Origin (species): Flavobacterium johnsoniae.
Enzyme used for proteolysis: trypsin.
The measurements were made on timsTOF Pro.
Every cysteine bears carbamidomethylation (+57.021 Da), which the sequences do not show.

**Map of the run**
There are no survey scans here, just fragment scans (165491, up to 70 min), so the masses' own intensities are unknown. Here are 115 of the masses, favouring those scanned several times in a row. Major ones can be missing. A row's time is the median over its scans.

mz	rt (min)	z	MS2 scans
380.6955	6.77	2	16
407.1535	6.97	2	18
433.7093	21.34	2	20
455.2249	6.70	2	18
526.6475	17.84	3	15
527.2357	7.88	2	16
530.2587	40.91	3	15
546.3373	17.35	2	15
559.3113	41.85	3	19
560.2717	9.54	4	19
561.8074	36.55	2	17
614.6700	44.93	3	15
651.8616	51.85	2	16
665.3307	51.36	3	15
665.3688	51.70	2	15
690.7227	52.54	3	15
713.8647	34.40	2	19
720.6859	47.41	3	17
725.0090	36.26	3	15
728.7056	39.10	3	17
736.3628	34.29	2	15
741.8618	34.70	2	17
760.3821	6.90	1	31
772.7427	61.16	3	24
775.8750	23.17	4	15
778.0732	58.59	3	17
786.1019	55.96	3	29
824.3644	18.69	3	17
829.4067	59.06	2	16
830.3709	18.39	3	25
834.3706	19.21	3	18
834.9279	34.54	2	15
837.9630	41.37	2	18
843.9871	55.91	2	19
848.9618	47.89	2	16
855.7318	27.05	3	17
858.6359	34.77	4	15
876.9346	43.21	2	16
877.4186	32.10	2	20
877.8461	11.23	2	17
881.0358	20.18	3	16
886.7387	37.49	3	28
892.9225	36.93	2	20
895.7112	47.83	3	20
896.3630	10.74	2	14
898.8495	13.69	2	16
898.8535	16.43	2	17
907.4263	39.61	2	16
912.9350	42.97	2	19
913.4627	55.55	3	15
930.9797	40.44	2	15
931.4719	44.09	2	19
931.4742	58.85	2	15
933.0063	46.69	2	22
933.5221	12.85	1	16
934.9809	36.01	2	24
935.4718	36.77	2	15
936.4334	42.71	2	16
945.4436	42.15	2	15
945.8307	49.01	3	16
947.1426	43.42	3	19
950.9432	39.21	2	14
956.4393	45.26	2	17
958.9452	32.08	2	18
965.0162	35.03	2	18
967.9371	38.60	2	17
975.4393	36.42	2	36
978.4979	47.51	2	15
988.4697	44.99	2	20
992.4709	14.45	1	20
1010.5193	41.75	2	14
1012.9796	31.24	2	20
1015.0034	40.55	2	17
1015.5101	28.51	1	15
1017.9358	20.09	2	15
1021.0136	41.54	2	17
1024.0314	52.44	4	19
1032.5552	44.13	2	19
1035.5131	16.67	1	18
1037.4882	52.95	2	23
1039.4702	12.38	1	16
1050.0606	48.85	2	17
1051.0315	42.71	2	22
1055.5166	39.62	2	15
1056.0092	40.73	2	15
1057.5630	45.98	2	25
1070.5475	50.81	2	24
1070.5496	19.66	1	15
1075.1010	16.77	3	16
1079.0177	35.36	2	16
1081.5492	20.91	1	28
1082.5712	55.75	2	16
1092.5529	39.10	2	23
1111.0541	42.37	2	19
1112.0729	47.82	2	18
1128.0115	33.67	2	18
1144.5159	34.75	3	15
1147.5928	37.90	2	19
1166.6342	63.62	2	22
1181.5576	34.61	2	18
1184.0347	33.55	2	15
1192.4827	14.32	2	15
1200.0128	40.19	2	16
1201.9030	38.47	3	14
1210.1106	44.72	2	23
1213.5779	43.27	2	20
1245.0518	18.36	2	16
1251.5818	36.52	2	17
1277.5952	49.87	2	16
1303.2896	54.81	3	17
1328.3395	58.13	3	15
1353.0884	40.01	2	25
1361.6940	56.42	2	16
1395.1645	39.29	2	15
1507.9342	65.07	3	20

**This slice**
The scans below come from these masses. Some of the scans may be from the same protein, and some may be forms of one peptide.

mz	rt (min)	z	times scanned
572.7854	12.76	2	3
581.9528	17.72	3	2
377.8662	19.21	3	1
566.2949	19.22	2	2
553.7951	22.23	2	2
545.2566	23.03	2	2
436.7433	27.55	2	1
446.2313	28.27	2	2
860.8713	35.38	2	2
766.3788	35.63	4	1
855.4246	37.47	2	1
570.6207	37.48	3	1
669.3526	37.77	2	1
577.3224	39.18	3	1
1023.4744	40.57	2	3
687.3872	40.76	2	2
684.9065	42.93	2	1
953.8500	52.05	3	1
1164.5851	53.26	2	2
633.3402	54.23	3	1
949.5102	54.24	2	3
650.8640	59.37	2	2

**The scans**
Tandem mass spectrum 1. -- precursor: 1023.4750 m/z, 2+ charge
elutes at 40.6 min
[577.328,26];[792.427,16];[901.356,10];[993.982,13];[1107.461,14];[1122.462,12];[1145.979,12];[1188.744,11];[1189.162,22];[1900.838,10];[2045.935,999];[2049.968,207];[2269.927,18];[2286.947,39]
Plausible peptides: not identified

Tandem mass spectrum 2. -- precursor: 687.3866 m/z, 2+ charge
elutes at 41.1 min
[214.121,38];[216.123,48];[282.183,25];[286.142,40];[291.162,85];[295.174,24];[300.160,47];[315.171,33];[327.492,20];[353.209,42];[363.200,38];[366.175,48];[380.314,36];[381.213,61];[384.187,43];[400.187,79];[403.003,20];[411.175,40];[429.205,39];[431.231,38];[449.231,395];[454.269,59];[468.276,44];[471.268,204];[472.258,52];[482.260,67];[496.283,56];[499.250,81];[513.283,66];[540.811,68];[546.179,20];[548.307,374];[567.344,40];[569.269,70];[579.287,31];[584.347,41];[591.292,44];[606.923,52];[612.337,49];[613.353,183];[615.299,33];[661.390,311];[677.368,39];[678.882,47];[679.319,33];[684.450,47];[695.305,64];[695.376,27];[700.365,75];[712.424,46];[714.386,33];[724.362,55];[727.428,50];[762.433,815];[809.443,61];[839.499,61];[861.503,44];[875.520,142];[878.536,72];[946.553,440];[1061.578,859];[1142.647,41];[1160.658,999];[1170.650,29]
Plausible peptides: {"NVVDAITLVSASGK": "99%"}
Assignments:
[214.121,38] (b2);[216.123,48] (?);[282.183,25] (?);[286.142,40] (int(VDA));[291.162,85] (y3);[295.174,24] (b3-H2O);[300.160,47] (?);[315.171,33] (?);[327.492,20] (?);[353.209,42] (?);[363.200,38] (?);[366.175,48] (?);[380.314,36] (?);[381.213,61] (?);[384.187,43] (?);[400.187,79] (?);[403.003,20] (?);[411.175,40] (?);[429.205,39] (?);[431.231,38] (y5-H2O);[449.231,395] (y5);[454.269,59] (?);[468.276,44] (?);[471.268,204] (?);[472.258,52] (?);[482.260,67] (?);[496.283,56] (?);[499.250,81] (b5);[513.283,66] (?);[540.811,68] (?);[546.179,20] (?);[548.307,374] (y6);[567.344,40] (?);[569.269,70] (?);[579.287,31] (?);[584.347,41] (?);[591.292,44] (?);[606.923,52] (?);[612.337,49] (b6);[613.353,183] (?);[615.299,33] (?);[661.390,311] (y7);[677.368,39] (?);[678.882,47] (p-NH3^2);[679.319,33] (?);[684.450,47] (?);[695.305,64] (?);[695.376,27] (b7-H2O);[700.365,75] (?);[712.424,46] (?);[714.386,33] (?);[724.362,55] (?);[727.428,50] (?);[762.433,815] (y8);[809.443,61] (b8-NH3);[839.499,61] (?);[861.503,44] (?);[875.520,142] (y9);[878.536,72] (?);[946.553,440] (y10);[1061.578,859] (y11);[1142.647,41] (y12-H2O);[1160.658,999] (y12);[1170.650,29] (b12)

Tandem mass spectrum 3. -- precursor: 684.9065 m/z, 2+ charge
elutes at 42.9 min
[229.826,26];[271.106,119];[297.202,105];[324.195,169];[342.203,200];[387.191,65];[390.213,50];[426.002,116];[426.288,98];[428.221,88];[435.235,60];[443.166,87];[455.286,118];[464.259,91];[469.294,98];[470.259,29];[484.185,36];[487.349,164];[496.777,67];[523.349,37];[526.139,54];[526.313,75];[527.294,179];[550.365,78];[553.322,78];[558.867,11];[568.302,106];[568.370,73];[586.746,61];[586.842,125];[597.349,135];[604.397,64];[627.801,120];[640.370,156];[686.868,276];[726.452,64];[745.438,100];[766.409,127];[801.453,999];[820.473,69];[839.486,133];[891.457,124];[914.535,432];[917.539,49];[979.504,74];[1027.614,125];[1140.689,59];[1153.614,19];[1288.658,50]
Plausible peptides: {"EVILLGEQVLQK": "90%"}
Assignments:
[229.826,26] (?);[271.106,119] (?);[297.202,105] (?);[324.195,169] (b3-H2O);[342.203,200] (b3);[387.191,65] (?);[390.213,50] (?);[426.002,116] (?);[426.288,98] (?);[428.221,88] (?);[435.235,60] (?);[443.166,87] (?);[455.286,118] (b4);[464.259,91] (?);[469.294,98] (?);[470.259,29] (int(EQVL));[484.185,36] (?);[487.349,164] (?);[496.777,67] (?);[523.349,37] (?);[526.139,54] (?);[526.313,75] (?);[527.294,179] (?);[550.365,78] (b5-H2O);[553.322,78] (?);[558.867,11] (?);[568.302,106] (?);[568.370,73] (b5);[586.746,61] (?);[586.842,125] (?);[597.349,135] (?);[604.397,64] (?);[627.801,120] (?);[640.370,156] (?);[686.868,276] (?);[726.452,64] (?);[745.438,100] (?);[766.409,127] (?);[801.453,999] (y7);[820.473,69] (?);[839.486,133] (?);[891.457,124] (?);[914.535,432] (y8);[917.539,49] (?);[979.504,74] (?);[1027.614,125] (y9);[1140.689,59] (y10);[1153.614,19] (?);[1288.658,50] (?)

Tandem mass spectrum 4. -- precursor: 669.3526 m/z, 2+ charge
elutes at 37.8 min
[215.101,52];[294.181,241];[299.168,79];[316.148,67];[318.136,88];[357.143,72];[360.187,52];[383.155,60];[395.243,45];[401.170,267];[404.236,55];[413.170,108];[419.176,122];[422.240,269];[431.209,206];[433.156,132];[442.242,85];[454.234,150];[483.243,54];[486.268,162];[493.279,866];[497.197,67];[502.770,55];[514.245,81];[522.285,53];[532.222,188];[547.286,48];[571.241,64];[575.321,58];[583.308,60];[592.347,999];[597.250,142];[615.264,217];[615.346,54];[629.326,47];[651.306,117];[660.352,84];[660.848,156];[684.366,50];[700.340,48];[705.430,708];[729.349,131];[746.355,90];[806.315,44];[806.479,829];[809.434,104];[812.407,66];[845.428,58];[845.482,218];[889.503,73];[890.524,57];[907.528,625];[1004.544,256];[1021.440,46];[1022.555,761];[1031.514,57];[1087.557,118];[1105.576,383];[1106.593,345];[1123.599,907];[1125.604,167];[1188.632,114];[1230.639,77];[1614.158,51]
Plausible peptides: {"DVTDTTIVAQFK": "99%"}
Assignments:
[215.101,52] (b2);[294.181,241] (y2);[299.168,79] (?);[316.148,67] (b3);[318.136,88] (?);[357.143,72] (?);[360.187,52] (?);[383.155,60] (?);[395.243,45] (?);[401.170,267] (?);[404.236,55] (?);[413.170,108] (b4-H2O);[419.176,122] (int(TDTT));[422.240,269] (y3);[431.209,206] (?);[433.156,132] (?);[442.242,85] (?);[454.234,150] (?);[483.243,54] (?);[486.268,162] (?);[493.279,866] (y4);[497.197,67] (?);[502.770,55] (y9-H2O^2);[514.245,81] (?);[522.285,53] (?);[532.222,188] (b5);[547.286,48] (?);[571.241,64] (?);[575.321,58] (y5-NH3);[583.308,60] (?);[592.347,999] (y5);[597.250,142] (?);[615.264,217] (b6-H2O);[615.346,54] (?);[629.326,47] (?);[651.306,117] (?);[660.352,84] (p-H2O^2);[660.848,156] (p-NH3^2);[684.366,50] (?);[700.340,48] (?);[705.430,708] (y6);[729.349,131] (?);[746.355,90] (b7);[806.315,44] (?);[806.479,829] (y7);[809.434,104] (?);[812.407,66] (?);[845.428,58] (b8);[845.482,218] (?);[889.503,73] (y8-H2O);[890.524,57] (?);[907.528,625] (y8);[1004.544,256] (y9-H2O);[1021.440,46] (?);[1022.555,761] (y9);[1031.514,57] (?);[1087.557,118] (?);[1105.576,383] (y10-H2O);[1106.593,345] (?);[1123.599,907] (y10);[1125.604,167] (?);[1188.632,114] (?);[1230.639,77] (?);[1614.158,51] (?)

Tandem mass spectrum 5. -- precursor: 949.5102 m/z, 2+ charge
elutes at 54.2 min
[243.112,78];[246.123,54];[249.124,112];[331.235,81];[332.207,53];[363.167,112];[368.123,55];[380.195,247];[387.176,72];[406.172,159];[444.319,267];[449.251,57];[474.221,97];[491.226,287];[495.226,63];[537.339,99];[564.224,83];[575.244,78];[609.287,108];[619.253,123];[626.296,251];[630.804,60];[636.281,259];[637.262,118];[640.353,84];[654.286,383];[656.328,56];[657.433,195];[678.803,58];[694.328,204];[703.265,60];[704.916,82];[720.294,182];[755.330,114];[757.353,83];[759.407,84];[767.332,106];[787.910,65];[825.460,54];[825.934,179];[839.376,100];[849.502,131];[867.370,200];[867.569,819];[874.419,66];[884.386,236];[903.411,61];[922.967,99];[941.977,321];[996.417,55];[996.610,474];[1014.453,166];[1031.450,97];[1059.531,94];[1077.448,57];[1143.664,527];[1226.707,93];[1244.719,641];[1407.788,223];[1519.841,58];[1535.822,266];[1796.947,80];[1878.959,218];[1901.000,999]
Plausible peptides: {"TFNQYTFEPINVILAK": "99%"}
Assignments:
[243.112,78] (?);[246.123,54] (?);[249.124,112] (b2);[331.235,81] (y3);[332.207,53] (?);[363.167,112] (b3);[368.123,55] (?);[380.195,247] (?);[387.176,72] (?);[406.172,159] (int(NQY));[444.319,267] (y4);[449.251,57] (?);[474.221,97] (?);[491.226,287] (b4);[495.226,63] (?);[537.339,99] (int(PINVI));[564.224,83] (?);[575.244,78] (?);[609.287,108] (?);[619.253,123] (?);[626.296,251] (a5);[630.804,60] (?);[636.281,259] (b5-H2O);[637.262,118] (b5-NH3);[640.353,84] (?);[654.286,383] (b5);[656.328,56] (?);[657.433,195] (y6);[678.803,58] (?);[694.328,204] (?);[703.265,60] (?);[704.916,82] (?);[720.294,182] (?);[755.330,114] (b6);[757.353,83] (?);[759.407,84] (?);[767.332,106] (?);[787.910,65] (?);[825.460,54] (y14^2);[825.934,179] (?);[839.376,100] (?);[849.502,131] (?);[867.370,200] (?);[867.569,819] (y8);[874.419,66] (?);[884.386,236] (b7-H2O);[903.411,61] (?);[922.967,99] (?);[941.977,321] (?);[996.417,55] (?);[996.610,474] (y9);[1014.453,166] (?);[1031.450,97] (b8);[1059.531,94] (?);[1077.448,57] (?);[1143.664,527] (y10);[1226.707,93] (y11-H2O);[1244.719,641] (y11);[1407.788,223] (y12);[1519.841,58] (?);[1535.822,266] (?);[1796.947,80] (y15);[1878.959,218] (?);[1901.000,999] (?)

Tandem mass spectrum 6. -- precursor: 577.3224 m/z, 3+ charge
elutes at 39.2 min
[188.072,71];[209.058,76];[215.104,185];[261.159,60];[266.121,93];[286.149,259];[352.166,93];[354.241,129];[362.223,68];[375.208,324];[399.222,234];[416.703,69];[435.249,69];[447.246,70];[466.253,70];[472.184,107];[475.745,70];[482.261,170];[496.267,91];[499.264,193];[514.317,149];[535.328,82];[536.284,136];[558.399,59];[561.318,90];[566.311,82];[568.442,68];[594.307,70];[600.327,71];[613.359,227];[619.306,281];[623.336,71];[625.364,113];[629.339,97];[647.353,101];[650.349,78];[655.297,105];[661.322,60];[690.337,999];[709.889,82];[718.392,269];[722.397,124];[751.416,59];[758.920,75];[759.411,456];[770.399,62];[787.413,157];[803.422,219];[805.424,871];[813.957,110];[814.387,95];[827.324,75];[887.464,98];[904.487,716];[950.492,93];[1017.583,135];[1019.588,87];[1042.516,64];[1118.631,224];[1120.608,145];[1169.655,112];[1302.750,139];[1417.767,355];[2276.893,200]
Against scan 2, this peptide measures about 356.19 Da heavier. Moved by the same mass: that scan's y3 to 647.35 (y6 here), y5 to 805.42 (y8 here), y6 to 904.49 (y9 here), y7 to 1017.58 (y10 here), y8 to 1118.63 (y11 here).
Plausible peptides: {"NVVDAITLVSASGKPMK": "99%"}
Assignments:
[188.072,71] (?);[209.058,76] (?);[215.104,185] (?);[261.159,60] (?);[266.121,93] (?);[286.149,259] (?);[352.166,93] (?);[354.241,129] (?);[362.223,68] (?);[375.208,324] (y3);[399.222,234] (int(VDAI));[416.703,69] (?);[435.249,69] (?);[447.246,70] (?);[466.253,70] (?);[472.184,107] (?);[475.745,70] (?);[482.261,170] (?);[496.267,91] (?);[499.264,193] (?);[514.317,149] (?);[535.328,82] (?);[536.284,136] (?);[558.399,59] (?);[561.318,90] (?);[566.311,82] (?);[568.442,68] (?);[594.307,70] (?);[600.327,71] (?);[613.359,227] (?);[619.306,281] (?);[623.336,71] (?);[625.364,113] (?);[629.339,97] (y6-H2O);[647.353,101] (y6);[650.349,78] (?);[655.297,105] (?);[661.322,60] (?);[690.337,999] (?);[709.889,82] (?);[718.392,269] (y7);[722.397,124] (?);[751.416,59] (?);[758.920,75] (y15^2);[759.411,456] (?);[770.399,62] (?);[787.413,157] (y8-H2O);[803.422,219] (?);[805.424,871] (y8);[813.957,110] (?);[814.387,95] (?);[827.324,75] (?);[887.464,98] (y9-NH3);[904.487,716] (y9);[950.492,93] (?);[1017.583,135] (y10);[1019.588,87] (?);[1042.516,64] (?);[1118.631,224] (y11);[1120.608,145] (?);[1169.655,112] (?);[1302.750,139] (y13);[1417.767,355] (y14);[2276.893,200] (?)
Probably co-isolated: GFFLAGMQQR, 2+, precursor 577.79. Ions: b3 at 352.17 | b5 at 536.28 | y6 at 690.34 | y7 at 803.42 | y8 at 950.49

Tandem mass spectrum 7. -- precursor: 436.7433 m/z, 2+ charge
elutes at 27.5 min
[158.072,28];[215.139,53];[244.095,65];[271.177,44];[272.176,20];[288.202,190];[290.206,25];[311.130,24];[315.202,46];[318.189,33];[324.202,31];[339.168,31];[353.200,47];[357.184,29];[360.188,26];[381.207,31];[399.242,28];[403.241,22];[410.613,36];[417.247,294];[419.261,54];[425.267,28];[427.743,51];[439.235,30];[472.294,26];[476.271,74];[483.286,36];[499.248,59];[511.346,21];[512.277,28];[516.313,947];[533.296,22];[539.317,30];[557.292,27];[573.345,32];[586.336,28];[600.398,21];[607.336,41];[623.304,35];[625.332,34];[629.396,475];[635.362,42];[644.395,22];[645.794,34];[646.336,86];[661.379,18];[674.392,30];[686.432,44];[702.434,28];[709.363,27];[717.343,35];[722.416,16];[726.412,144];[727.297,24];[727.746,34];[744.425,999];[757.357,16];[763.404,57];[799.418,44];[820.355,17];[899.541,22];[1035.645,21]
Plausible peptides: {"GADLVEIR": "99%"}
Assignments:
[158.072,28] (?);[215.139,53] (?);[244.095,65] (b3);[271.177,44] (y2-NH3);[272.176,20] (?);[288.202,190] (y2);[290.206,25] (?);[311.130,24] (?);[315.202,46] (y5^2);[318.189,33] (?);[324.202,31] (?);[339.168,31] (b4-H2O);[353.200,47] (?);[357.184,29] (?);[360.188,26] (?);[381.207,31] (?);[399.242,28] (?);[403.241,22] (?);[410.613,36] (?);[417.247,294] (y3);[419.261,54] (?);[425.267,28] (?);[427.743,51] (p-H2O^2);[439.235,30] (?);[472.294,26] (?);[476.271,74] (?);[483.286,36] (?);[499.248,59] (?);[511.346,21] (?);[512.277,28] (?);[516.313,947] (y4);[533.296,22] (?);[539.317,30] (?);[557.292,27] (?);[573.345,32] (?);[586.336,28] (?);[600.398,21] (?);[607.336,41] (?);[623.304,35] (?);[625.332,34] (?);[629.396,475] (y5);[635.362,42] (?);[644.395,22] (?);[645.794,34] (?);[646.336,86] (?);[661.379,18] (?);[674.392,30] (?);[686.432,44] (?);[702.434,28] (?);[709.363,27] (?);[717.343,35] (?);[722.416,16] (?);[726.412,144] (y6-H2O);[727.297,24] (?);[727.746,34] (?);[744.425,999] (y6);[757.357,16] (?);[763.404,57] (?);[799.418,44] (?);[820.355,17] (?);[899.541,22] (?);[1035.645,21] (?)

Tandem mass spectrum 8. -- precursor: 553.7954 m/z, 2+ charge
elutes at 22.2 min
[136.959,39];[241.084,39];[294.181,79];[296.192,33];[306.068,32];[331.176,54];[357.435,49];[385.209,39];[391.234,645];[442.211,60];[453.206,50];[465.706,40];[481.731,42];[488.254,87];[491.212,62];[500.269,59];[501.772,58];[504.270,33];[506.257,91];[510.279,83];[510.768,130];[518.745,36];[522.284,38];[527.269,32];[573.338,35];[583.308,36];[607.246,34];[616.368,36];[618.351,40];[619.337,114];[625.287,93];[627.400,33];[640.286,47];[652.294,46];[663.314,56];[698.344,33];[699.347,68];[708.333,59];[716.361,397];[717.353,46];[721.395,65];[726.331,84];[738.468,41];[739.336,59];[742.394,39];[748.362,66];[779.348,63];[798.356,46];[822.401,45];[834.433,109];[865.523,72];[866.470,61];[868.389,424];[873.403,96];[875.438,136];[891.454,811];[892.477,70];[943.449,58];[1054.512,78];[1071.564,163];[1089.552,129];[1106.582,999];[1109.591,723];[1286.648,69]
Plausible peptides: {"SKGNTIDPFK": "99%"}
Assignments:
[136.959,39] (?);[241.084,39] (?);[294.181,79] (y2);[296.192,33] (?);[306.068,32] (?);[331.176,54] (?);[357.435,49] (?);[385.209,39] (?);[391.234,645] (y3);[442.211,60] (?);[453.206,50] (?);[465.706,40] (?);[481.731,42] (?);[488.254,87] (?);[491.212,62] (?);[500.269,59] (?);[501.772,58] (y9-NH3^2);[504.270,33] (?);[506.257,91] (y4);[510.279,83] (y9^2);[510.768,130] (?);[518.745,36] (?);[522.284,38] (?);[527.269,32] (?);[573.338,35] (?);[583.308,36] (?);[607.246,34] (?);[616.368,36] (?);[618.351,40] (?);[619.337,114] (y5);[625.287,93] (?);[627.400,33] (?);[640.286,47] (?);[652.294,46] (?);[663.314,56] (?);[698.344,33] (b7-H2O);[699.347,68] (?);[708.333,59] (?);[716.361,397] (b7);[717.353,46] (?);[721.395,65] (?);[726.331,84] (?);[738.468,41] (?);[739.336,59] (?);[742.394,39] (?);[748.362,66] (?);[779.348,63] (?);[798.356,46] (?);[822.401,45] (?);[834.433,109] (y7);[865.523,72] (?);[866.470,61] (?);[868.389,424] (?);[873.403,96] (?);[875.438,136] (?);[891.454,811] (y8);[892.477,70] (?);[943.449,58] (b9-NH3);[1054.512,78] (?);[1071.564,163] (?);[1089.552,129] (?);[1106.582,999] (p);[1109.591,723] (?);[1286.648,69] (?)

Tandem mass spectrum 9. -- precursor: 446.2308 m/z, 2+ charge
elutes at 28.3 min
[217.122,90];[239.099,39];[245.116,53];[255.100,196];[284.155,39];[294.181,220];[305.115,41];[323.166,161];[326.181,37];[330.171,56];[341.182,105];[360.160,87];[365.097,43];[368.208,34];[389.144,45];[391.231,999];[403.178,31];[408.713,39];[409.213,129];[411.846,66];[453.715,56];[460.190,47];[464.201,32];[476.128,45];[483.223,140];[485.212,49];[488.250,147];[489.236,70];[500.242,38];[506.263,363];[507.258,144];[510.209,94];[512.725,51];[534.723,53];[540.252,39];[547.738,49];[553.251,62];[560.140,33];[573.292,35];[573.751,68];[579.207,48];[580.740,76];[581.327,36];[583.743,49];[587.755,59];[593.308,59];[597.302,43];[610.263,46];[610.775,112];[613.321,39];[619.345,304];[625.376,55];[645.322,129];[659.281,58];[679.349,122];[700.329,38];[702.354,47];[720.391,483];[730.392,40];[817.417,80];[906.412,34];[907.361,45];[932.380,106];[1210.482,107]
Compared with scan 8, the neutral mass is about 215.13 Da lighter. Recurring here: that scan's y2, y3, y4 and y5.
Plausible peptides: {"GNTIDPFK": "99%"}
Assignments:
[217.122,90] (?);[239.099,39] (?);[245.116,53] (?);[255.100,196] (?);[284.155,39] (?);[294.181,220] (y2);[305.115,41] (?);[323.166,161] (?);[326.181,37] (?);[330.171,56] (?);[341.182,105] (?);[360.160,87] (?);[365.097,43] (?);[368.208,34] (?);[389.144,45] (?);[391.231,999] (y3);[403.178,31] (?);[408.713,39] (y7-H2O^2);[409.213,129] (y7-NH3^2);[411.846,66] (?);[453.715,56] (?);[460.190,47] (?);[464.201,32] (?);[476.128,45] (?);[483.223,140] (b5-H2O);[485.212,49] (?);[488.250,147] (y4-H2O);[489.236,70] (y4-NH3);[500.242,38] (?);[506.263,363] (y4);[507.258,144] (?);[510.209,94] (?);[512.725,51] (?);[534.723,53] (?);[540.252,39] (?);[547.738,49] (?);[553.251,62] (?);[560.140,33] (?);[573.292,35] (?);[573.751,68] (?);[579.207,48] (?);[580.740,76] (?);[581.327,36] (?);[583.743,49] (?);[587.755,59] (?);[593.308,59] (?);[597.302,43] (?);[610.263,46] (?);[610.775,112] (?);[613.321,39] (?);[619.345,304] (y5);[625.376,55] (?);[645.322,129] (?);[659.281,58] (?);[679.349,122] (?);[700.329,38] (?);[702.354,47] (?);[720.391,483] (y6);[730.392,40] (?);[817.417,80] (y7-NH3);[906.412,34] (?);[907.361,45] (?);[932.380,106] (?);[1210.482,107] (?)

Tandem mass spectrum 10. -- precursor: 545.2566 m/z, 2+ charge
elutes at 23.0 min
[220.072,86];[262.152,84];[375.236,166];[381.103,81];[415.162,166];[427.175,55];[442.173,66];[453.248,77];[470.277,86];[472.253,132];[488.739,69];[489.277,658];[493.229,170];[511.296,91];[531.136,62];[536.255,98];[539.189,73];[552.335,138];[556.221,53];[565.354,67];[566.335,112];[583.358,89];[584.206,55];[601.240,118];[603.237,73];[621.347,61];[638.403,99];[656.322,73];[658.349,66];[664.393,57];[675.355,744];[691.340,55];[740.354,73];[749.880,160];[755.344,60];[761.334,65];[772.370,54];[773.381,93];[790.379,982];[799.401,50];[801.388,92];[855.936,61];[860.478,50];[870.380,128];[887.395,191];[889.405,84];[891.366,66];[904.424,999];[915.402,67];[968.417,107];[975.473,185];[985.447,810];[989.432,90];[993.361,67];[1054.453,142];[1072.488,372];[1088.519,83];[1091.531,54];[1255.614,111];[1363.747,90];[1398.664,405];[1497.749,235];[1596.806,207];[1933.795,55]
Plausible peptides: {"NANDWNLSR": "99%"}
Assignments:
[220.072,86] (?);[262.152,84] (y2);[375.236,166] (y3);[381.103,81] (?);[415.162,166] (b4);[427.175,55] (?);[442.173,66] (?);[453.248,77] (?);[470.277,86] (?);[472.253,132] (y4-NH3);[488.739,69] (?);[489.277,658] (y4);[493.229,170] (?);[511.296,91] (?);[531.136,62] (?);[536.255,98] (p-H2O^2);[539.189,73] (?);[552.335,138] (?);[556.221,53] (?);[565.354,67] (?);[566.335,112] (?);[583.358,89] (?);[584.206,55] (b5-NH3);[601.240,118] (b5);[603.237,73] (?);[621.347,61] (?);[638.403,99] (?);[656.322,73] (?);[658.349,66] (?);[664.393,57] (?);[675.355,744] (y5);[691.340,55] (?);[740.354,73] (?);[749.880,160] (?);[755.344,60] (?);[761.334,65] (?);[772.370,54] (y6-H2O);[773.381,93] (?);[790.379,982] (y6);[799.401,50] (?);[801.388,92] (?);[855.936,61] (?);[860.478,50] (?);[870.380,128] (?);[887.395,191] (y7-NH3);[889.405,84] (?);[891.366,66] (?);[904.424,999] (y7);[915.402,67] (b8);[968.417,107] (?);[975.473,185] (y8);[985.447,810] (?);[989.432,90] (?);[993.361,67] (?);[1054.453,142] (?);[1072.488,372] (?);[1088.519,83] (?);[1091.531,54] (?);[1255.614,111] (?);[1363.747,90] (?);[1398.664,405] (?);[1497.749,235] (?);[1596.806,207] (?);[1933.795,55] (?)

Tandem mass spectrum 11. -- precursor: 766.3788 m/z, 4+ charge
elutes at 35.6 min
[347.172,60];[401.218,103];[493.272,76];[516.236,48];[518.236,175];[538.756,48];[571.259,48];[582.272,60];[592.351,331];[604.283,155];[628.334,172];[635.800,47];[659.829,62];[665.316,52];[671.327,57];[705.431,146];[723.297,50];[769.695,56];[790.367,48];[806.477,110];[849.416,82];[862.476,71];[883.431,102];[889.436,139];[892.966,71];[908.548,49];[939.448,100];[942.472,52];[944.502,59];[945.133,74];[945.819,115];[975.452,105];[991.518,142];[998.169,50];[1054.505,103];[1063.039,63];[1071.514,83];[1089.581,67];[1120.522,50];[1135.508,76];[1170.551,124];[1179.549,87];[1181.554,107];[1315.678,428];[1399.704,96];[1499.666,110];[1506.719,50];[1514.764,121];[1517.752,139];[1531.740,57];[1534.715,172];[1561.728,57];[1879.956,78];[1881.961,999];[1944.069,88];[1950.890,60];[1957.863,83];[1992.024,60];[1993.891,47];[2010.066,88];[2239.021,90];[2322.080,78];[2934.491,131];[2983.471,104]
Relative to scan 4, this peptide measures about 1724.80 Da heavier. Recurring here: scan 4's y4, y5, y6 and y7.
Plausible peptides: {"AGTGLSSHEVNQPGAYRDVTDTTIVAQFK": "90%"}
Assignments:
[347.172,60] (b8-H2O^2);[401.218,103] (?);[493.272,76] (y4);[516.236,48] (?);[518.236,175] (b11-H2O^2);[538.756,48] (?);[571.259,48] (?);[582.272,60] (b12-H2O^2);[592.351,331] (y5);[604.283,155] (?);[628.334,172] (?);[635.800,47] (?);[659.829,62] (?);[665.316,52] (?);[671.327,57] (?);[705.431,146] (y6);[723.297,50] (?);[769.695,56] (?);[790.367,48] (?);[806.477,110] (y7);[849.416,82] (?);[862.476,71] (?);[883.431,102] (?);[889.436,139] (?);[892.966,71] (y16^2);[908.548,49] (?);[939.448,100] (b10);[942.472,52] (?);[944.502,59] (?);[945.133,74] (y26^3);[945.819,115] (?);[975.452,105] (?);[991.518,142] (?);[998.169,50] (?);[1054.505,103] (?);[1063.039,63] (?);[1071.514,83] (?);[1089.581,67] (?);[1120.522,50] (b22-NH3^2);[1135.508,76] (?);[1170.551,124] (b23-H2O^2);[1179.549,87] (b23^2);[1181.554,107] (b12);[1315.678,428] (?);[1399.704,96] (?);[1499.666,110] (?);[1506.719,50] (?);[1514.764,121] (?);[1517.752,139] (?);[1531.740,57] (?);[1534.715,172] (?);[1561.728,57] (?);[1879.956,78] (?);[1881.961,999] (y17);[1944.069,88] (?);[1950.890,60] (?);[1957.863,83] (?);[1992.024,60] (y18-H2O);[1993.891,47] (?);[2010.066,88] (y18);[2239.021,90] (b22-H2O);[2322.080,78] (?);[2934.491,131] (y27);[2983.471,104] (?)

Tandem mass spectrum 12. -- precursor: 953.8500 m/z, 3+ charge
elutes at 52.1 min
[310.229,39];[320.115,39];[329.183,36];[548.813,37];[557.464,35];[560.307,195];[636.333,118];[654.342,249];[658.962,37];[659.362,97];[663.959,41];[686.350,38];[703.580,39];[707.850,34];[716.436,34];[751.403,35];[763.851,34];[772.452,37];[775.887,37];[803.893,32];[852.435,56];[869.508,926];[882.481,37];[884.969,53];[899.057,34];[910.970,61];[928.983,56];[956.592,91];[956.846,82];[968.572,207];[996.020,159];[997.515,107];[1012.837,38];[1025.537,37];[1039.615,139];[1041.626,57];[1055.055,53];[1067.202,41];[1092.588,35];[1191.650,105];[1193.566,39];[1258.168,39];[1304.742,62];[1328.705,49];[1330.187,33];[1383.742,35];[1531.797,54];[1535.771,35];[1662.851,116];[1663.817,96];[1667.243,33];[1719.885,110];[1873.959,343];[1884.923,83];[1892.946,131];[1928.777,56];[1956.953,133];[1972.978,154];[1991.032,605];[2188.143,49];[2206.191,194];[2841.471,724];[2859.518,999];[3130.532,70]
Plausible peptides: {"EAKPEVPPMLVLDENGTAVPLVDLQGK": "99%"}
Assignments:
[310.229,39] (?);[320.115,39] (?);[329.183,36] (b3);[548.813,37] (?);[557.464,35] (?);[560.307,195] (y5);[636.333,118] (b6-H2O);[654.342,249] (b6);[658.962,37] (?);[659.362,97] (y6);[663.959,41] (?);[686.350,38] (?);[703.580,39] (?);[707.850,34] (?);[716.436,34] (?);[751.403,35] (b7);[763.851,34] (?);[772.452,37] (y7);[775.887,37] (?);[803.893,32] (?);[852.435,56] (?);[869.508,926] (y8);[882.481,37] (?);[884.969,53] (?);[899.057,34] (?);[910.970,61] (b17^2);[928.983,56] (?);[956.592,91] (?);[956.846,82] (?);[968.572,207] (y9);[996.020,159] (b19^2);[997.515,107] (?);[1012.837,38] (?);[1025.537,37] (?);[1039.615,139] (y10);[1041.626,57] (?);[1055.055,53] (y20^2);[1067.202,41] (?);[1092.588,35] (b10);[1191.650,105] (b11);[1193.566,39] (?);[1258.168,39] (?);[1304.742,62] (b12);[1328.705,49] (b25^2);[1330.187,33] (?);[1383.742,35] (?);[1531.797,54] (b14-NH3);[1535.771,35] (?);[1662.851,116] (b15);[1663.817,96] (?);[1667.243,33] (?);[1719.885,110] (b16);[1873.959,343] (b18-H2O);[1884.923,83] (?);[1892.946,131] (?);[1928.777,56] (?);[1956.953,133] (?);[1972.978,154] (b19-H2O);[1991.032,605] (b19);[2188.143,49] (y21-H2O);[2206.191,194] (y21);[2841.471,724] (?);[2859.518,999] (p);[3130.532,70] (?)

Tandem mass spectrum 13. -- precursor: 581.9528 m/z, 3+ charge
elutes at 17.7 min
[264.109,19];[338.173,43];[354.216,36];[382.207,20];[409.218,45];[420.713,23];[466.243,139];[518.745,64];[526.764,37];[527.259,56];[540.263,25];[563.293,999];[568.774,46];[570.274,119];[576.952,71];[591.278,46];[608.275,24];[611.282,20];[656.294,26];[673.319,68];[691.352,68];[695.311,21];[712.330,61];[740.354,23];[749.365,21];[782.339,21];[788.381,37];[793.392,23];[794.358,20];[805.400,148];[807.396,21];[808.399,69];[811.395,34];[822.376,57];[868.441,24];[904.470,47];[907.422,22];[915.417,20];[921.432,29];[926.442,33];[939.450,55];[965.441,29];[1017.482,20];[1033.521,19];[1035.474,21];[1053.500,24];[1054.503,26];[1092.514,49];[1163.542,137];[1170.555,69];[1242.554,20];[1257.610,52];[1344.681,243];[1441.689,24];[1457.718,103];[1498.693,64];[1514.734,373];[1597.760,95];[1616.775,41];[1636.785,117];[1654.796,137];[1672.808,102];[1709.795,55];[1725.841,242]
Plausible peptides: {"AGTGLSSHEVNQPGAYR": "99%"}
Assignments:
[264.109,19] (?);[338.173,43] (?);[354.216,36] (?);[382.207,20] (b5-H2O);[409.218,45] (y3);[420.713,23] (?);[466.243,139] (y4);[518.745,64] (b11-NH3^2);[526.764,37] (?);[527.259,56] (b11^2);[540.263,25] (?);[563.293,999] (y5);[568.774,46] (?);[570.274,119] (?);[576.952,71] (?);[591.278,46] (b12^2);[608.275,24] (?);[611.282,20] (?);[656.294,26] (?);[673.319,68] (?);[691.352,68] (y6);[695.311,21] (b15-NH3^2);[712.330,61] (?);[740.354,23] (?);[749.365,21] (y14-NH3^2);[782.339,21] (?);[788.381,37] (y7-NH3);[793.392,23] (?);[794.358,20] (?);[805.400,148] (y7);[807.396,21] (?);[808.399,69] (y15^2);[811.395,34] (?);[822.376,57] (b9-H2O);[868.441,24] (?);[904.470,47] (y8);[907.422,22] (?);[915.417,20] (?);[921.432,29] (b10-H2O);[926.442,33] (?);[939.450,55] (b10);[965.441,29] (?);[1017.482,20] (?);[1033.521,19] (y9);[1035.474,21] (b11-H2O);[1053.500,24] (b11);[1054.503,26] (b11 isotope);[1092.514,49] (?);[1163.542,137] (b12-H2O);[1170.555,69] (y10);[1242.554,20] (?);[1257.610,52] (y11);[1344.681,243] (?);[1441.689,24] (?);[1457.718,103] (y13);[1498.693,64] (?);[1514.734,373] (y14);[1597.760,95] (y15-H2O);[1616.775,41] (?);[1636.785,117] (?);[1654.796,137] (y16-H2O);[1672.808,102] (y16);[1709.795,55] (?);[1725.841,242] (?)

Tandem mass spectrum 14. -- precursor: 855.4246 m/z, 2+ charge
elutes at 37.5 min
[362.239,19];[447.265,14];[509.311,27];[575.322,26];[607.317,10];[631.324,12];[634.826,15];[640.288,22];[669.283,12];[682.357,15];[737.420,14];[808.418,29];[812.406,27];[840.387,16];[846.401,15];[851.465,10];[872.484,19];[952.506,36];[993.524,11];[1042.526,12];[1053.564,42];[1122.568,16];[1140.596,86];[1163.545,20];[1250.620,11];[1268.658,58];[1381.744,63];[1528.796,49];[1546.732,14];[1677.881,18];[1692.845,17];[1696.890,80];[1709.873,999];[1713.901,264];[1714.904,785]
Plausible peptides: {"AGWDTHGLPVELGTEK": "60%"}
Assignments:
[362.239,19] (?);[447.265,14] (?);[509.311,27] (?);[575.322,26] (?);[607.317,10] (?);[631.324,12] (?);[634.826,15] (?);[640.288,22] (?);[669.283,12] (?);[682.357,15] (?);[737.420,14] (?);[808.418,29] (?);[812.406,27] (?);[840.387,16] (?);[846.401,15] (?);[851.465,10] (?);[872.484,19] (y8);[952.506,36] (?);[993.524,11] (?);[1042.526,12] (?);[1053.564,42] (?);[1122.568,16] (?);[1140.596,86] (?);[1163.545,20] (b11);[1250.620,11] (?);[1268.658,58] (?);[1381.744,63] (?);[1528.796,49] (?);[1546.732,14] (?);[1677.881,18] (?);[1692.845,17] (?);[1696.890,80] (?);[1709.873,999] (?);[1713.901,264] (?);[1714.904,785] (?)

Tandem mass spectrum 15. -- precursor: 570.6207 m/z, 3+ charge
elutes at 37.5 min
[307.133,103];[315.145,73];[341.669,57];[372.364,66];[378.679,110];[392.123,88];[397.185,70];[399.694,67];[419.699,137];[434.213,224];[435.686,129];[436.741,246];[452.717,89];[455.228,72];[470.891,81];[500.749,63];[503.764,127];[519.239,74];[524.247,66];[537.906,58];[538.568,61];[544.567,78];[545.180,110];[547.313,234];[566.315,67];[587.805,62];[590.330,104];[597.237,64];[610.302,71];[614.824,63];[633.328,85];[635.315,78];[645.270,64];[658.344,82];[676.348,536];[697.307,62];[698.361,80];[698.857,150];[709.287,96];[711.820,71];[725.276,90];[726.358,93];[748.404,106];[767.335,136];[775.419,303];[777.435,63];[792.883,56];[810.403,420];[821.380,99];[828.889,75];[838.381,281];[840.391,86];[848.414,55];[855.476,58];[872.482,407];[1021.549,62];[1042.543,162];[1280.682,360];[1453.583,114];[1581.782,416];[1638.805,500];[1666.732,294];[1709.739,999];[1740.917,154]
Plausible peptides: {"AGWDTHGLPVELGTEK": "99%"}
Assignments:
[307.133,103] (?);[315.145,73] (b3);[341.669,57] (?);[372.364,66] (?);[378.679,110] (?);[392.123,88] (?);[397.185,70] (?);[399.694,67] (?);[419.699,137] (b8^2);[434.213,224] (?);[435.686,129] (?);[436.741,246] (y8^2);[452.717,89] (?);[455.228,72] (?);[470.891,81] (?);[500.749,63] (?);[503.764,127] (?);[519.239,74] (?);[524.247,66] (?);[537.906,58] (?);[538.568,61] (?);[544.567,78] (?);[545.180,110] (?);[547.313,234] (y5);[566.315,67] (?);[587.805,62] (?);[590.330,104] (y11^2);[597.237,64] (?);[610.302,71] (?);[614.824,63] (?);[633.328,85] (?);[635.315,78] (?);[645.270,64] (?);[658.344,82] (y6-H2O);[676.348,536] (y6);[697.307,62] (?);[698.361,80] (y13^2);[698.857,150] (?);[709.287,96] (?);[711.820,71] (?);[725.276,90] (?);[726.358,93] (?);[748.404,106] (?);[767.335,136] (?);[775.419,303] (y7);[777.435,63] (?);[792.883,56] (?);[810.403,420] (?);[821.380,99] (?);[828.889,75] (?);[838.381,281] (b8);[840.391,86] (?);[848.414,55] (?);[855.476,58] (?);[872.482,407] (y8);[1021.549,62] (?);[1042.543,162] (?);[1280.682,360] (y12);[1453.583,114] (?);[1581.782,416] (y14);[1638.805,500] (y15);[1666.732,294] (?);[1709.739,999] (?);[1740.917,154] (?)

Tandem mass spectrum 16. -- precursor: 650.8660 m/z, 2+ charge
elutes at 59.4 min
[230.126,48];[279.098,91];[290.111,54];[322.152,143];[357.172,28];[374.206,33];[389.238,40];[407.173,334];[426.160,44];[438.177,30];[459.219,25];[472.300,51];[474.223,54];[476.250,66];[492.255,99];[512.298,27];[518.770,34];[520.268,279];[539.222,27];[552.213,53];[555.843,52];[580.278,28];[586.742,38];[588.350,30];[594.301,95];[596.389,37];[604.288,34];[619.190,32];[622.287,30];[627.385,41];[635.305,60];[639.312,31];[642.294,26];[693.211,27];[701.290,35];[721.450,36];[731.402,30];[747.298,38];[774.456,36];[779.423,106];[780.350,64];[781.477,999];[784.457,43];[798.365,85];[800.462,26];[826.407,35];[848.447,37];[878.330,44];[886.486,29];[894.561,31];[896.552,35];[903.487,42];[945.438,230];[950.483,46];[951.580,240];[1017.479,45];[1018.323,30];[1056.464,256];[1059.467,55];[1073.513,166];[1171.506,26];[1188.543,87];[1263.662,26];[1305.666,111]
Plausible peptides: {"YWGIPLPIWR": "90%"}
Assignments:
[230.126,48] (?);[279.098,91] (?);[290.111,54] (?);[322.152,143] (a2);[357.172,28] (?);[374.206,33] (?);[389.238,40] (?);[407.173,334] (b3);[426.160,44] (?);[438.177,30] (?);[459.219,25] (?);[472.300,51] (?);[474.223,54] (?);[476.250,66] (?);[492.255,99] (?);[512.298,27] (?);[518.770,34] (?);[520.268,279] (?);[539.222,27] (?);[552.213,53] (?);[555.843,52] (?);[580.278,28] (?);[586.742,38] (?);[588.350,30] (?);[594.301,95] (?);[596.389,37] (?);[604.288,34] (?);[619.190,32] (?);[622.287,30] (?);[627.385,41] (?);[635.305,60] (?);[639.312,31] (?);[642.294,26] (?);[693.211,27] (?);[701.290,35] (?);[721.450,36] (?);[731.402,30] (?);[747.298,38] (?);[774.456,36] (?);[779.423,106] (?);[780.350,64] (?);[781.477,999] (y6);[784.457,43] (?);[798.365,85] (?);[800.462,26] (?);[826.407,35] (?);[848.447,37] (?);[878.330,44] (?);[886.486,29] (?);[894.561,31] (y7);[896.552,35] (?);[903.487,42] (?);[945.438,230] (?);[950.483,46] (?);[951.580,240] (y8);[1017.479,45] (?);[1018.323,30] (?);[1056.464,256] (?);[1059.467,55] (?);[1073.513,166] (?);[1171.506,26] (?);[1188.543,87] (?);[1263.662,26] (?);[1305.666,111] (?)
Probably co-isolated: IDQFYDMIEK, 2+, precursor 651.31. Ions: y3 at 389.24 | y5 at 635.31 | y6 at 798.37 | y7 at 945.44

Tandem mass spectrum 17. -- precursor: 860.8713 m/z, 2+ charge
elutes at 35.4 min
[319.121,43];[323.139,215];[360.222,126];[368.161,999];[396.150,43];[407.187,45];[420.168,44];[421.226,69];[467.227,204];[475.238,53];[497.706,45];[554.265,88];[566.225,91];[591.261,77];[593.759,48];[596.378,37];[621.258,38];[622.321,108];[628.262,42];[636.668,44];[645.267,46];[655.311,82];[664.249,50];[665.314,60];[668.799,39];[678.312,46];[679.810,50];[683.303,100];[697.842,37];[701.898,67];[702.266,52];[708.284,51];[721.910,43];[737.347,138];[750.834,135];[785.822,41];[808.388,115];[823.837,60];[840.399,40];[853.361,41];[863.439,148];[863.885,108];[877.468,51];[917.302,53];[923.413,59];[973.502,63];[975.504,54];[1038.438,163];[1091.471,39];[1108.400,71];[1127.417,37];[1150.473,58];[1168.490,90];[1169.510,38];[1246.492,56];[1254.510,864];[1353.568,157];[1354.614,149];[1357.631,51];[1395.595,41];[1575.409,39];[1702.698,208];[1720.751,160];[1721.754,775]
Plausible peptides: {"GYFVSEDDADFDNVK": "99%"}
Assignments:
[319.121,43] (?);[323.139,215] (?);[360.222,126] (y3);[368.161,999] (b3);[396.150,43] (?);[407.187,45] (?);[420.168,44] (?);[421.226,69] (?);[467.227,204] (b4);[475.238,53] (?);[497.706,45] (?);[554.265,88] (b5);[566.225,91] (?);[591.261,77] (?);[593.759,48] (?);[596.378,37] (?);[621.258,38] (?);[622.321,108] (y5);[628.262,42] (?);[636.668,44] (?);[645.267,46] (?);[655.311,82] (a6);[664.249,50] (?);[665.314,60] (?);[668.799,39] (?);[678.312,46] (?);[679.810,50] (?);[683.303,100] (b6);[697.842,37] (?);[701.898,67] (?);[702.266,52] (?);[708.284,51] (?);[721.910,43] (?);[737.347,138] (y6);[750.834,135] (y13^2);[785.822,41] (?);[808.388,115] (y7);[823.837,60] (y14-NH3^2);[840.399,40] (?);[853.361,41] (?);[863.439,148] (?);[863.885,108] (?);[877.468,51] (?);[917.302,53] (?);[923.413,59] (y8);[973.502,63] (?);[975.504,54] (?);[1038.438,163] (y9);[1091.471,39] (?);[1108.400,71] (?);[1127.417,37] (?);[1150.473,58] (?);[1168.490,90] (?);[1169.510,38] (?);[1246.492,56] (b11);[1254.510,864] (y11);[1353.568,157] (y12);[1354.614,149] (?);[1357.631,51] (?);[1395.595,41] (?);[1575.409,39] (?);[1702.698,208] (?);[1720.751,160] (?);[1721.754,775] (?)

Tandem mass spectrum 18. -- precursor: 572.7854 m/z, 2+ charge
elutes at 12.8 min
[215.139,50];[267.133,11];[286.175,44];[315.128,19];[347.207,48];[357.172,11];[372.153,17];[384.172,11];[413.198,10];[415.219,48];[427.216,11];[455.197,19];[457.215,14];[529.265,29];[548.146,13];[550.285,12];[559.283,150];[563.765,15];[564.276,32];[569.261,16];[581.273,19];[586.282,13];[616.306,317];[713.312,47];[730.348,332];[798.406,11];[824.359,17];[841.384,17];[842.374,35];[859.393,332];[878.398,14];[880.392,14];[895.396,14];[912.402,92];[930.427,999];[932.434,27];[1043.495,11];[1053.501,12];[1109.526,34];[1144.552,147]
Plausible peptides: {"TIAENGPDATR": "99%"}
Assignments:
[215.139,50] (b2);[267.133,11] (?);[286.175,44] (b3);[315.128,19] (int(AEN));[347.207,48] (y3);[357.172,11] (?);[372.153,17] (int(AENG));[384.172,11] (?);[413.198,10] (?);[415.219,48] (b4);[427.216,11] (?);[455.197,19] (?);[457.215,14] (?);[529.265,29] (b5);[548.146,13] (?);[550.285,12] (?);[559.283,150] (y5);[563.765,15] (?);[564.276,32] (p-NH3^2);[569.261,16] (b6-NH3);[581.273,19] (?);[586.282,13] (b6);[616.306,317] (y6);[713.312,47] (y7-NH3);[730.348,332] (y7);[798.406,11] (?);[824.359,17] (?);[841.384,17] (y8-H2O);[842.374,35] (y8-NH3);[859.393,332] (y8);[878.398,14] (?);[880.392,14] (?);[895.396,14] (?);[912.402,92] (?);[930.427,999] (y9);[932.434,27] (?);[1043.495,11] (?);[1053.501,12] (?);[1109.526,34] (?);[1144.552,147] (p)

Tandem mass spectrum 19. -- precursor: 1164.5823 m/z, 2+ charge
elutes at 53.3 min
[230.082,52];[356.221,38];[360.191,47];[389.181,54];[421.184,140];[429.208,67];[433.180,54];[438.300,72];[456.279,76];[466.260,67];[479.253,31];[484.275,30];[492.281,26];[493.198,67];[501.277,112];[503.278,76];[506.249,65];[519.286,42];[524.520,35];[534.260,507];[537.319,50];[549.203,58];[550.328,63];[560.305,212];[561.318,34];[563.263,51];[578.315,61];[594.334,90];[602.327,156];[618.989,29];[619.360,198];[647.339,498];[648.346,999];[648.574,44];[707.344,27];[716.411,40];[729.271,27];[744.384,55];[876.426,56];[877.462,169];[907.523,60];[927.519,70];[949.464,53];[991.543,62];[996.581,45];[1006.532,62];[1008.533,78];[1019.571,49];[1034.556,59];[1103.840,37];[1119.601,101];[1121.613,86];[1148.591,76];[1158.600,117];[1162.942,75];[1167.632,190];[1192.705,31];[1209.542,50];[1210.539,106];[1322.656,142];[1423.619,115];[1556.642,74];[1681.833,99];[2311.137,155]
Plausible peptides: {"YEQLLPYVLPYQNAENAFR": "90%"}
Assignments:
[230.082,52] (?);[356.221,38] (?);[360.191,47] (int(PYV));[389.181,54] (int(PYQ));[421.184,140] (?);[429.208,67] (?);[433.180,54] (?);[438.300,72] (?);[456.279,76] (?);[466.260,67] (?);[479.253,31] (?);[484.275,30] (int(EQLL));[492.281,26] (?);[493.198,67] (?);[501.277,112] (?);[503.278,76] (?);[506.249,65] (?);[519.286,42] (?);[524.520,35] (?);[534.260,507] (b4);[537.319,50] (?);[549.203,58] (?);[550.328,63] (?);[560.305,212] (?);[561.318,34] (?);[563.263,51] (?);[578.315,61] (?);[594.334,90] (?);[602.327,156] (?);[618.989,29] (?);[619.360,198] (?);[647.339,498] (b5);[648.346,999] (?);[648.574,44] (?);[707.344,27] (y6);[716.411,40] (?);[729.271,27] (?);[744.384,55] (b6);[876.426,56] (?);[877.462,169] (?);[907.523,60] (?);[927.519,70] (?);[949.464,53] (y8);[991.543,62] (?);[996.581,45] (?);[1006.532,62] (b8);[1008.533,78] (?);[1019.571,49] (?);[1034.556,59] (?);[1103.840,37] (?);[1119.601,101] (b9);[1121.613,86] (?);[1148.591,76] (?);[1158.600,117] (?);[1162.942,75] (?);[1167.632,190] (?);[1192.705,31] (?);[1209.542,50] (y10);[1210.539,106] (?);[1322.656,142] (y11);[1423.619,115] (?);[1556.642,74] (?);[1681.833,99] (y14);[2311.137,155] (?)

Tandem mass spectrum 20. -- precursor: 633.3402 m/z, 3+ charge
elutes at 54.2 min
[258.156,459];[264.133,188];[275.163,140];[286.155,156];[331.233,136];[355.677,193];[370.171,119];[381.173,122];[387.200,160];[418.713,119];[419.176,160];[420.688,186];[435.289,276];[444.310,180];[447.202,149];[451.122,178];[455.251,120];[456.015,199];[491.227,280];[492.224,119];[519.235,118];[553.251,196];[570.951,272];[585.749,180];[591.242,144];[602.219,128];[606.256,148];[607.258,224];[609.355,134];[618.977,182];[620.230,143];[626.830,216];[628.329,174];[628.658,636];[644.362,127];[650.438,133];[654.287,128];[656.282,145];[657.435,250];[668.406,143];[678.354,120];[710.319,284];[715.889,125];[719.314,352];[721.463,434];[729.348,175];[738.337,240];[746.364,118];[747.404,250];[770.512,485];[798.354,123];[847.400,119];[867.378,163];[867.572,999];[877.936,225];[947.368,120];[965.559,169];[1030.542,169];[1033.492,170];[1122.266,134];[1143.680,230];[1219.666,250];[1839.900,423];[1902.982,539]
Same neutral mass as scan 5, in a different charge state and at about the same time. Recurring here: scan 5's b4, b5, y3, y4, y6, y8 and y10.
Plausible peptides: {"TFNQYTFEPINVILAK": "99%"}
Assignments:
[258.156,459] (?);[264.133,188] (?);[275.163,140] (?);[286.155,156] (?);[331.233,136] (y3);[355.677,193] (?);[370.171,119] (?);[381.173,122] (?);[387.200,160] (?);[418.713,119] (?);[419.176,160] (?);[420.688,186] (?);[435.289,276] (?);[444.310,180] (y4);[447.202,149] (?);[451.122,178] (?);[455.251,120] (?);[456.015,199] (?);[491.227,280] (b4);[492.224,119] (?);[519.235,118] (?);[553.251,196] (?);[570.951,272] (?);[585.749,180] (?);[591.242,144] (?);[602.219,128] (?);[606.256,148] (?);[607.258,224] (?);[609.355,134] (?);[618.977,182] (?);[620.230,143] (?);[626.830,216] (?);[628.329,174] (?);[628.658,636] (?);[644.362,127] (?);[650.438,133] (?);[654.287,128] (b5);[656.282,145] (?);[657.435,250] (y6);[668.406,143] (?);[678.354,120] (?);[710.319,284] (?);[715.889,125] (?);[719.314,352] (?);[721.463,434] (?);[729.348,175] (?);[738.337,240] (?);[746.364,118] (?);[747.404,250] (?);[770.512,485] (y7);[798.354,123] (?);[847.400,119] (?);[867.378,163] (?);[867.572,999] (y8);[877.936,225] (?);[947.368,120] (?);[965.559,169] (?);[1030.542,169] (?);[1033.492,170] (?);[1122.266,134] (?);[1143.680,230] (y10);[1219.666,250] (?);[1839.900,423] (?);[1902.982,539] (?)

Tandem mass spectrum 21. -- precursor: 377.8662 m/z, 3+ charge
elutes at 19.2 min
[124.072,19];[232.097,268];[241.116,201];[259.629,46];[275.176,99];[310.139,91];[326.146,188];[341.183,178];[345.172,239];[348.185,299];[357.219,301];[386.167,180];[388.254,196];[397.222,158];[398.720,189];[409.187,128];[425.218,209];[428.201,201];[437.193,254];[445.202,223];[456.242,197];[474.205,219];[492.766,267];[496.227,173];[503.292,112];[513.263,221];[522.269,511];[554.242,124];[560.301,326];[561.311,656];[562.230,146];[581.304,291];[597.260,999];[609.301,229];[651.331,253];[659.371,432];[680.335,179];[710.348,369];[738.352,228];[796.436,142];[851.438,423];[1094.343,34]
Plausible peptides: {"FTSHVGDLAGK": "99%"}
Assignments:
[124.072,19] (?);[232.097,268] (?);[241.116,201] (?);[259.629,46] (?);[275.176,99] (y3);[310.139,91] (?);[326.146,188] (?);[341.183,178] (?);[345.172,239] (?);[348.185,299] (?);[357.219,301] (?);[386.167,180] (?);[388.254,196] (y4);[397.222,158] (?);[398.720,189] (y8^2);[409.187,128] (?);[425.218,209] (?);[428.201,201] (?);[437.193,254] (?);[445.202,223] (?);[456.242,197] (?);[474.205,219] (?);[492.766,267] (y10^2);[496.227,173] (?);[503.292,112] (y5);[513.263,221] (?);[522.269,511] (?);[554.242,124] (?);[560.301,326] (y6);[561.311,656] (?);[562.230,146] (?);[581.304,291] (?);[597.260,999] (?);[609.301,229] (?);[651.331,253] (?);[659.371,432] (y7);[680.335,179] (?);[710.348,369] (?);[738.352,228] (?);[796.436,142] (y8);[851.438,423] (?);[1094.343,34] (?)

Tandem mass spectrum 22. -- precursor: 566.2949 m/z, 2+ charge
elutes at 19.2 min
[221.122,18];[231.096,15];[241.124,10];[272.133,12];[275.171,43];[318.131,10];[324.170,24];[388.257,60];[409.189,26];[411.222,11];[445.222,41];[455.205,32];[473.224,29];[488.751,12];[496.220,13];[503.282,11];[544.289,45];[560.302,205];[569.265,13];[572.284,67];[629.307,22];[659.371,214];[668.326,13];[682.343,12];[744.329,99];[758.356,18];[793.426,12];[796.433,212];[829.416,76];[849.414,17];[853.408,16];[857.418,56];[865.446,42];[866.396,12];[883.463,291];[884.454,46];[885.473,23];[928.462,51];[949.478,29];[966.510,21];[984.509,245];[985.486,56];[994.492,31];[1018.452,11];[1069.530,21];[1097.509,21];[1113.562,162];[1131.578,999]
Same neutral mass as scan 21, at another charge and at about the same time. The peaks in common include that scan's y3, y4, y5, y6, y7 and y8.
Plausible peptides: {"FTSHVGDLAGK": "99%"}
Assignments:
[221.122,18] (?);[231.096,15] (?);[241.124,10] (?);[272.133,12] (?);[275.171,43] (y3);[318.131,10] (?);[324.170,24] (?);[388.257,60] (y4);[409.189,26] (?);[411.222,11] (?);[445.222,41] (?);[455.205,32] (b4-H2O);[473.224,29] (?);[488.751,12] (?);[496.220,13] (?);[503.282,11] (y5);[544.289,45] (a5);[560.302,205] (y6);[569.265,13] (?);[572.284,67] (b5);[629.307,22] (b6);[659.371,214] (y7);[668.326,13] (?);[682.343,12] (?);[744.329,99] (b7);[758.356,18] (?);[793.426,12] (?);[796.433,212] (y8);[829.416,76] (a8);[849.414,17] (?);[853.408,16] (?);[857.418,56] (b8);[865.446,42] (y9-H2O);[866.396,12] (?);[883.463,291] (y9);[884.454,46] (?);[885.473,23] (?);[928.462,51] (b9);[949.478,29] (?);[966.510,21] (y10-H2O);[984.509,245] (y10);[985.486,56] (b10);[994.492,31] (?);[1018.452,11] (?);[1069.530,21] (?);[1097.509,21] (?);[1113.562,162] (?);[1131.578,999] (p)

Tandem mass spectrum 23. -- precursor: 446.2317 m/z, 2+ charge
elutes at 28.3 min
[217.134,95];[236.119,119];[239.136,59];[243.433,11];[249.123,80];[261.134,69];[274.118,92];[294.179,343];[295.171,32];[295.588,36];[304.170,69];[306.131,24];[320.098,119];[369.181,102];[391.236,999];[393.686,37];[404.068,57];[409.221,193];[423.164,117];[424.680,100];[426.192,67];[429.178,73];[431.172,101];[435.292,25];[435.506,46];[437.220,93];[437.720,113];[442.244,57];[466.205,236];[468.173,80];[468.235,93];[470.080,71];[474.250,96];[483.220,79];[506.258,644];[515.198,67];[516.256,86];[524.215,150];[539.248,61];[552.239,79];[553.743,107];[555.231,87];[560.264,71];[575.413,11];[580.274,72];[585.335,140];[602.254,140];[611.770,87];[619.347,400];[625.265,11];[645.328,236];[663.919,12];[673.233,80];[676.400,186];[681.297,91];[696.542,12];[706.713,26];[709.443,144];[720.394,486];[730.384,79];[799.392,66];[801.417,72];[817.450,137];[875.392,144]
Same precursor as scan 9 and at about the same time. Recurring here: that scan's y2, y3, y4, y5 and y6.
Plausible peptides: {"GNTIDPFK": "99%"}
Assignments:
[217.134,95] (?);[236.119,119] (?);[239.136,59] (?);[243.433,11] (?);[249.123,80] (?);[261.134,69] (?);[274.118,92] (?);[294.179,343] (y2);[295.171,32] (?);[295.588,36] (?);[304.170,69] (?);[306.131,24] (?);[320.098,119] (?);[369.181,102] (b4-NH3);[391.236,999] (y3);[393.686,37] (?);[404.068,57] (?);[409.221,193] (?);[423.164,117] (?);[424.680,100] (?);[426.192,67] (?);[429.178,73] (?);[431.172,101] (?);[435.292,25] (?);[435.506,46] (?);[437.220,93] (p-H2O^2);[437.720,113] (p-NH3^2);[442.244,57] (?);[466.205,236] (?);[468.173,80] (?);[468.235,93] (?);[470.080,71] (?);[474.250,96] (?);[483.220,79] (b5-H2O);[506.258,644] (y4);[515.198,67] (?);[516.256,86] (?);[524.215,150] (?);[539.248,61] (?);[552.239,79] (?);[553.743,107] (?);[555.231,87] (?);[560.264,71] (?);[575.413,11] (?);[580.274,72] (b6-H2O);[585.335,140] (?);[602.254,140] (?);[611.770,87] (?);[619.347,400] (y5);[625.265,11] (?);[645.328,236] (?);[663.919,12] (?);[673.233,80] (?);[676.400,186] (?);[681.297,91] (?);[696.542,12] (?);[706.713,26] (?);[709.443,144] (?);[720.394,486] (y6);[730.384,79] (?);[799.392,66] (?);[801.417,72] (?);[817.450,137] (?);[875.392,144] (?)

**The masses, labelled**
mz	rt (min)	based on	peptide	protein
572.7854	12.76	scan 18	TIAENGPDATR	ileS
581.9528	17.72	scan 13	AGTGLSSHEVNQPGAYR	ileS
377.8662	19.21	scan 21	FTSHVGDLAGK	ileS
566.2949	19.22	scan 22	FTSHVGDLAGK	ileS
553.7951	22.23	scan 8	SKGNTIDPFK	ileS
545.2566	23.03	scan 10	NANDWNLSR	ileS
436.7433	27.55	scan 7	GADLVEIR	ileS
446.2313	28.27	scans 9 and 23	GNTIDPFK	ileS
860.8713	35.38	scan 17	GYFVSEDDADFDNVK	ileS
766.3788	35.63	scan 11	AGTGLSSHEVNQPGAYRDVTDTTIVAQFK	ileS
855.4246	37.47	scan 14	AGWDTHGLPVELGTEK (uncertain)	ileS, if the peptide is right
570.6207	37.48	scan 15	AGWDTHGLPVELGTEK	ileS
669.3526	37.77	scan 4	DVTDTTIVAQFK	ileS
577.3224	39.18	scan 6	NVVDAITLVSASGKPMK	ileS
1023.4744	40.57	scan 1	unknown	-
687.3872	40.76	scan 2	NVVDAITLVSASGK	ileS
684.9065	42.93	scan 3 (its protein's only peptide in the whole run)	EVILLGEQVLQK	Chalcone/stilbene polyketide synthase family protein (A5FDA2) (rests on one peptide)
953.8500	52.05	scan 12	EAKPEVPPMLVLDENGTAVPLVDLQGK	ileS
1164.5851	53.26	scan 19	YEQLLPYVLPYQNAENAFR	ileS
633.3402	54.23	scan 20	TFNQYTFEPINVILAK	ileS
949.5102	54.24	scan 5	TFNQYTFEPINVILAK	ileS
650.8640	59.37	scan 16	YWGIPLPIWR	ileS

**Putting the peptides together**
- Scans 2, 4, 5, 6, 7, 8, 9, 10, 11, 12, 13, 15, 16, 17, 18, 19, 20, 21, 22 and 23: 17 peptides of Isoleucine--tRNA ligase (ileS, A5FM29). These scans cover residues 85-100, 187-215, 262-277, 287-301, 317-343, 375-412, 507-515, 518-527, 582-598 and 686-706 of its 1133 residues. Scan 14 may belong here too.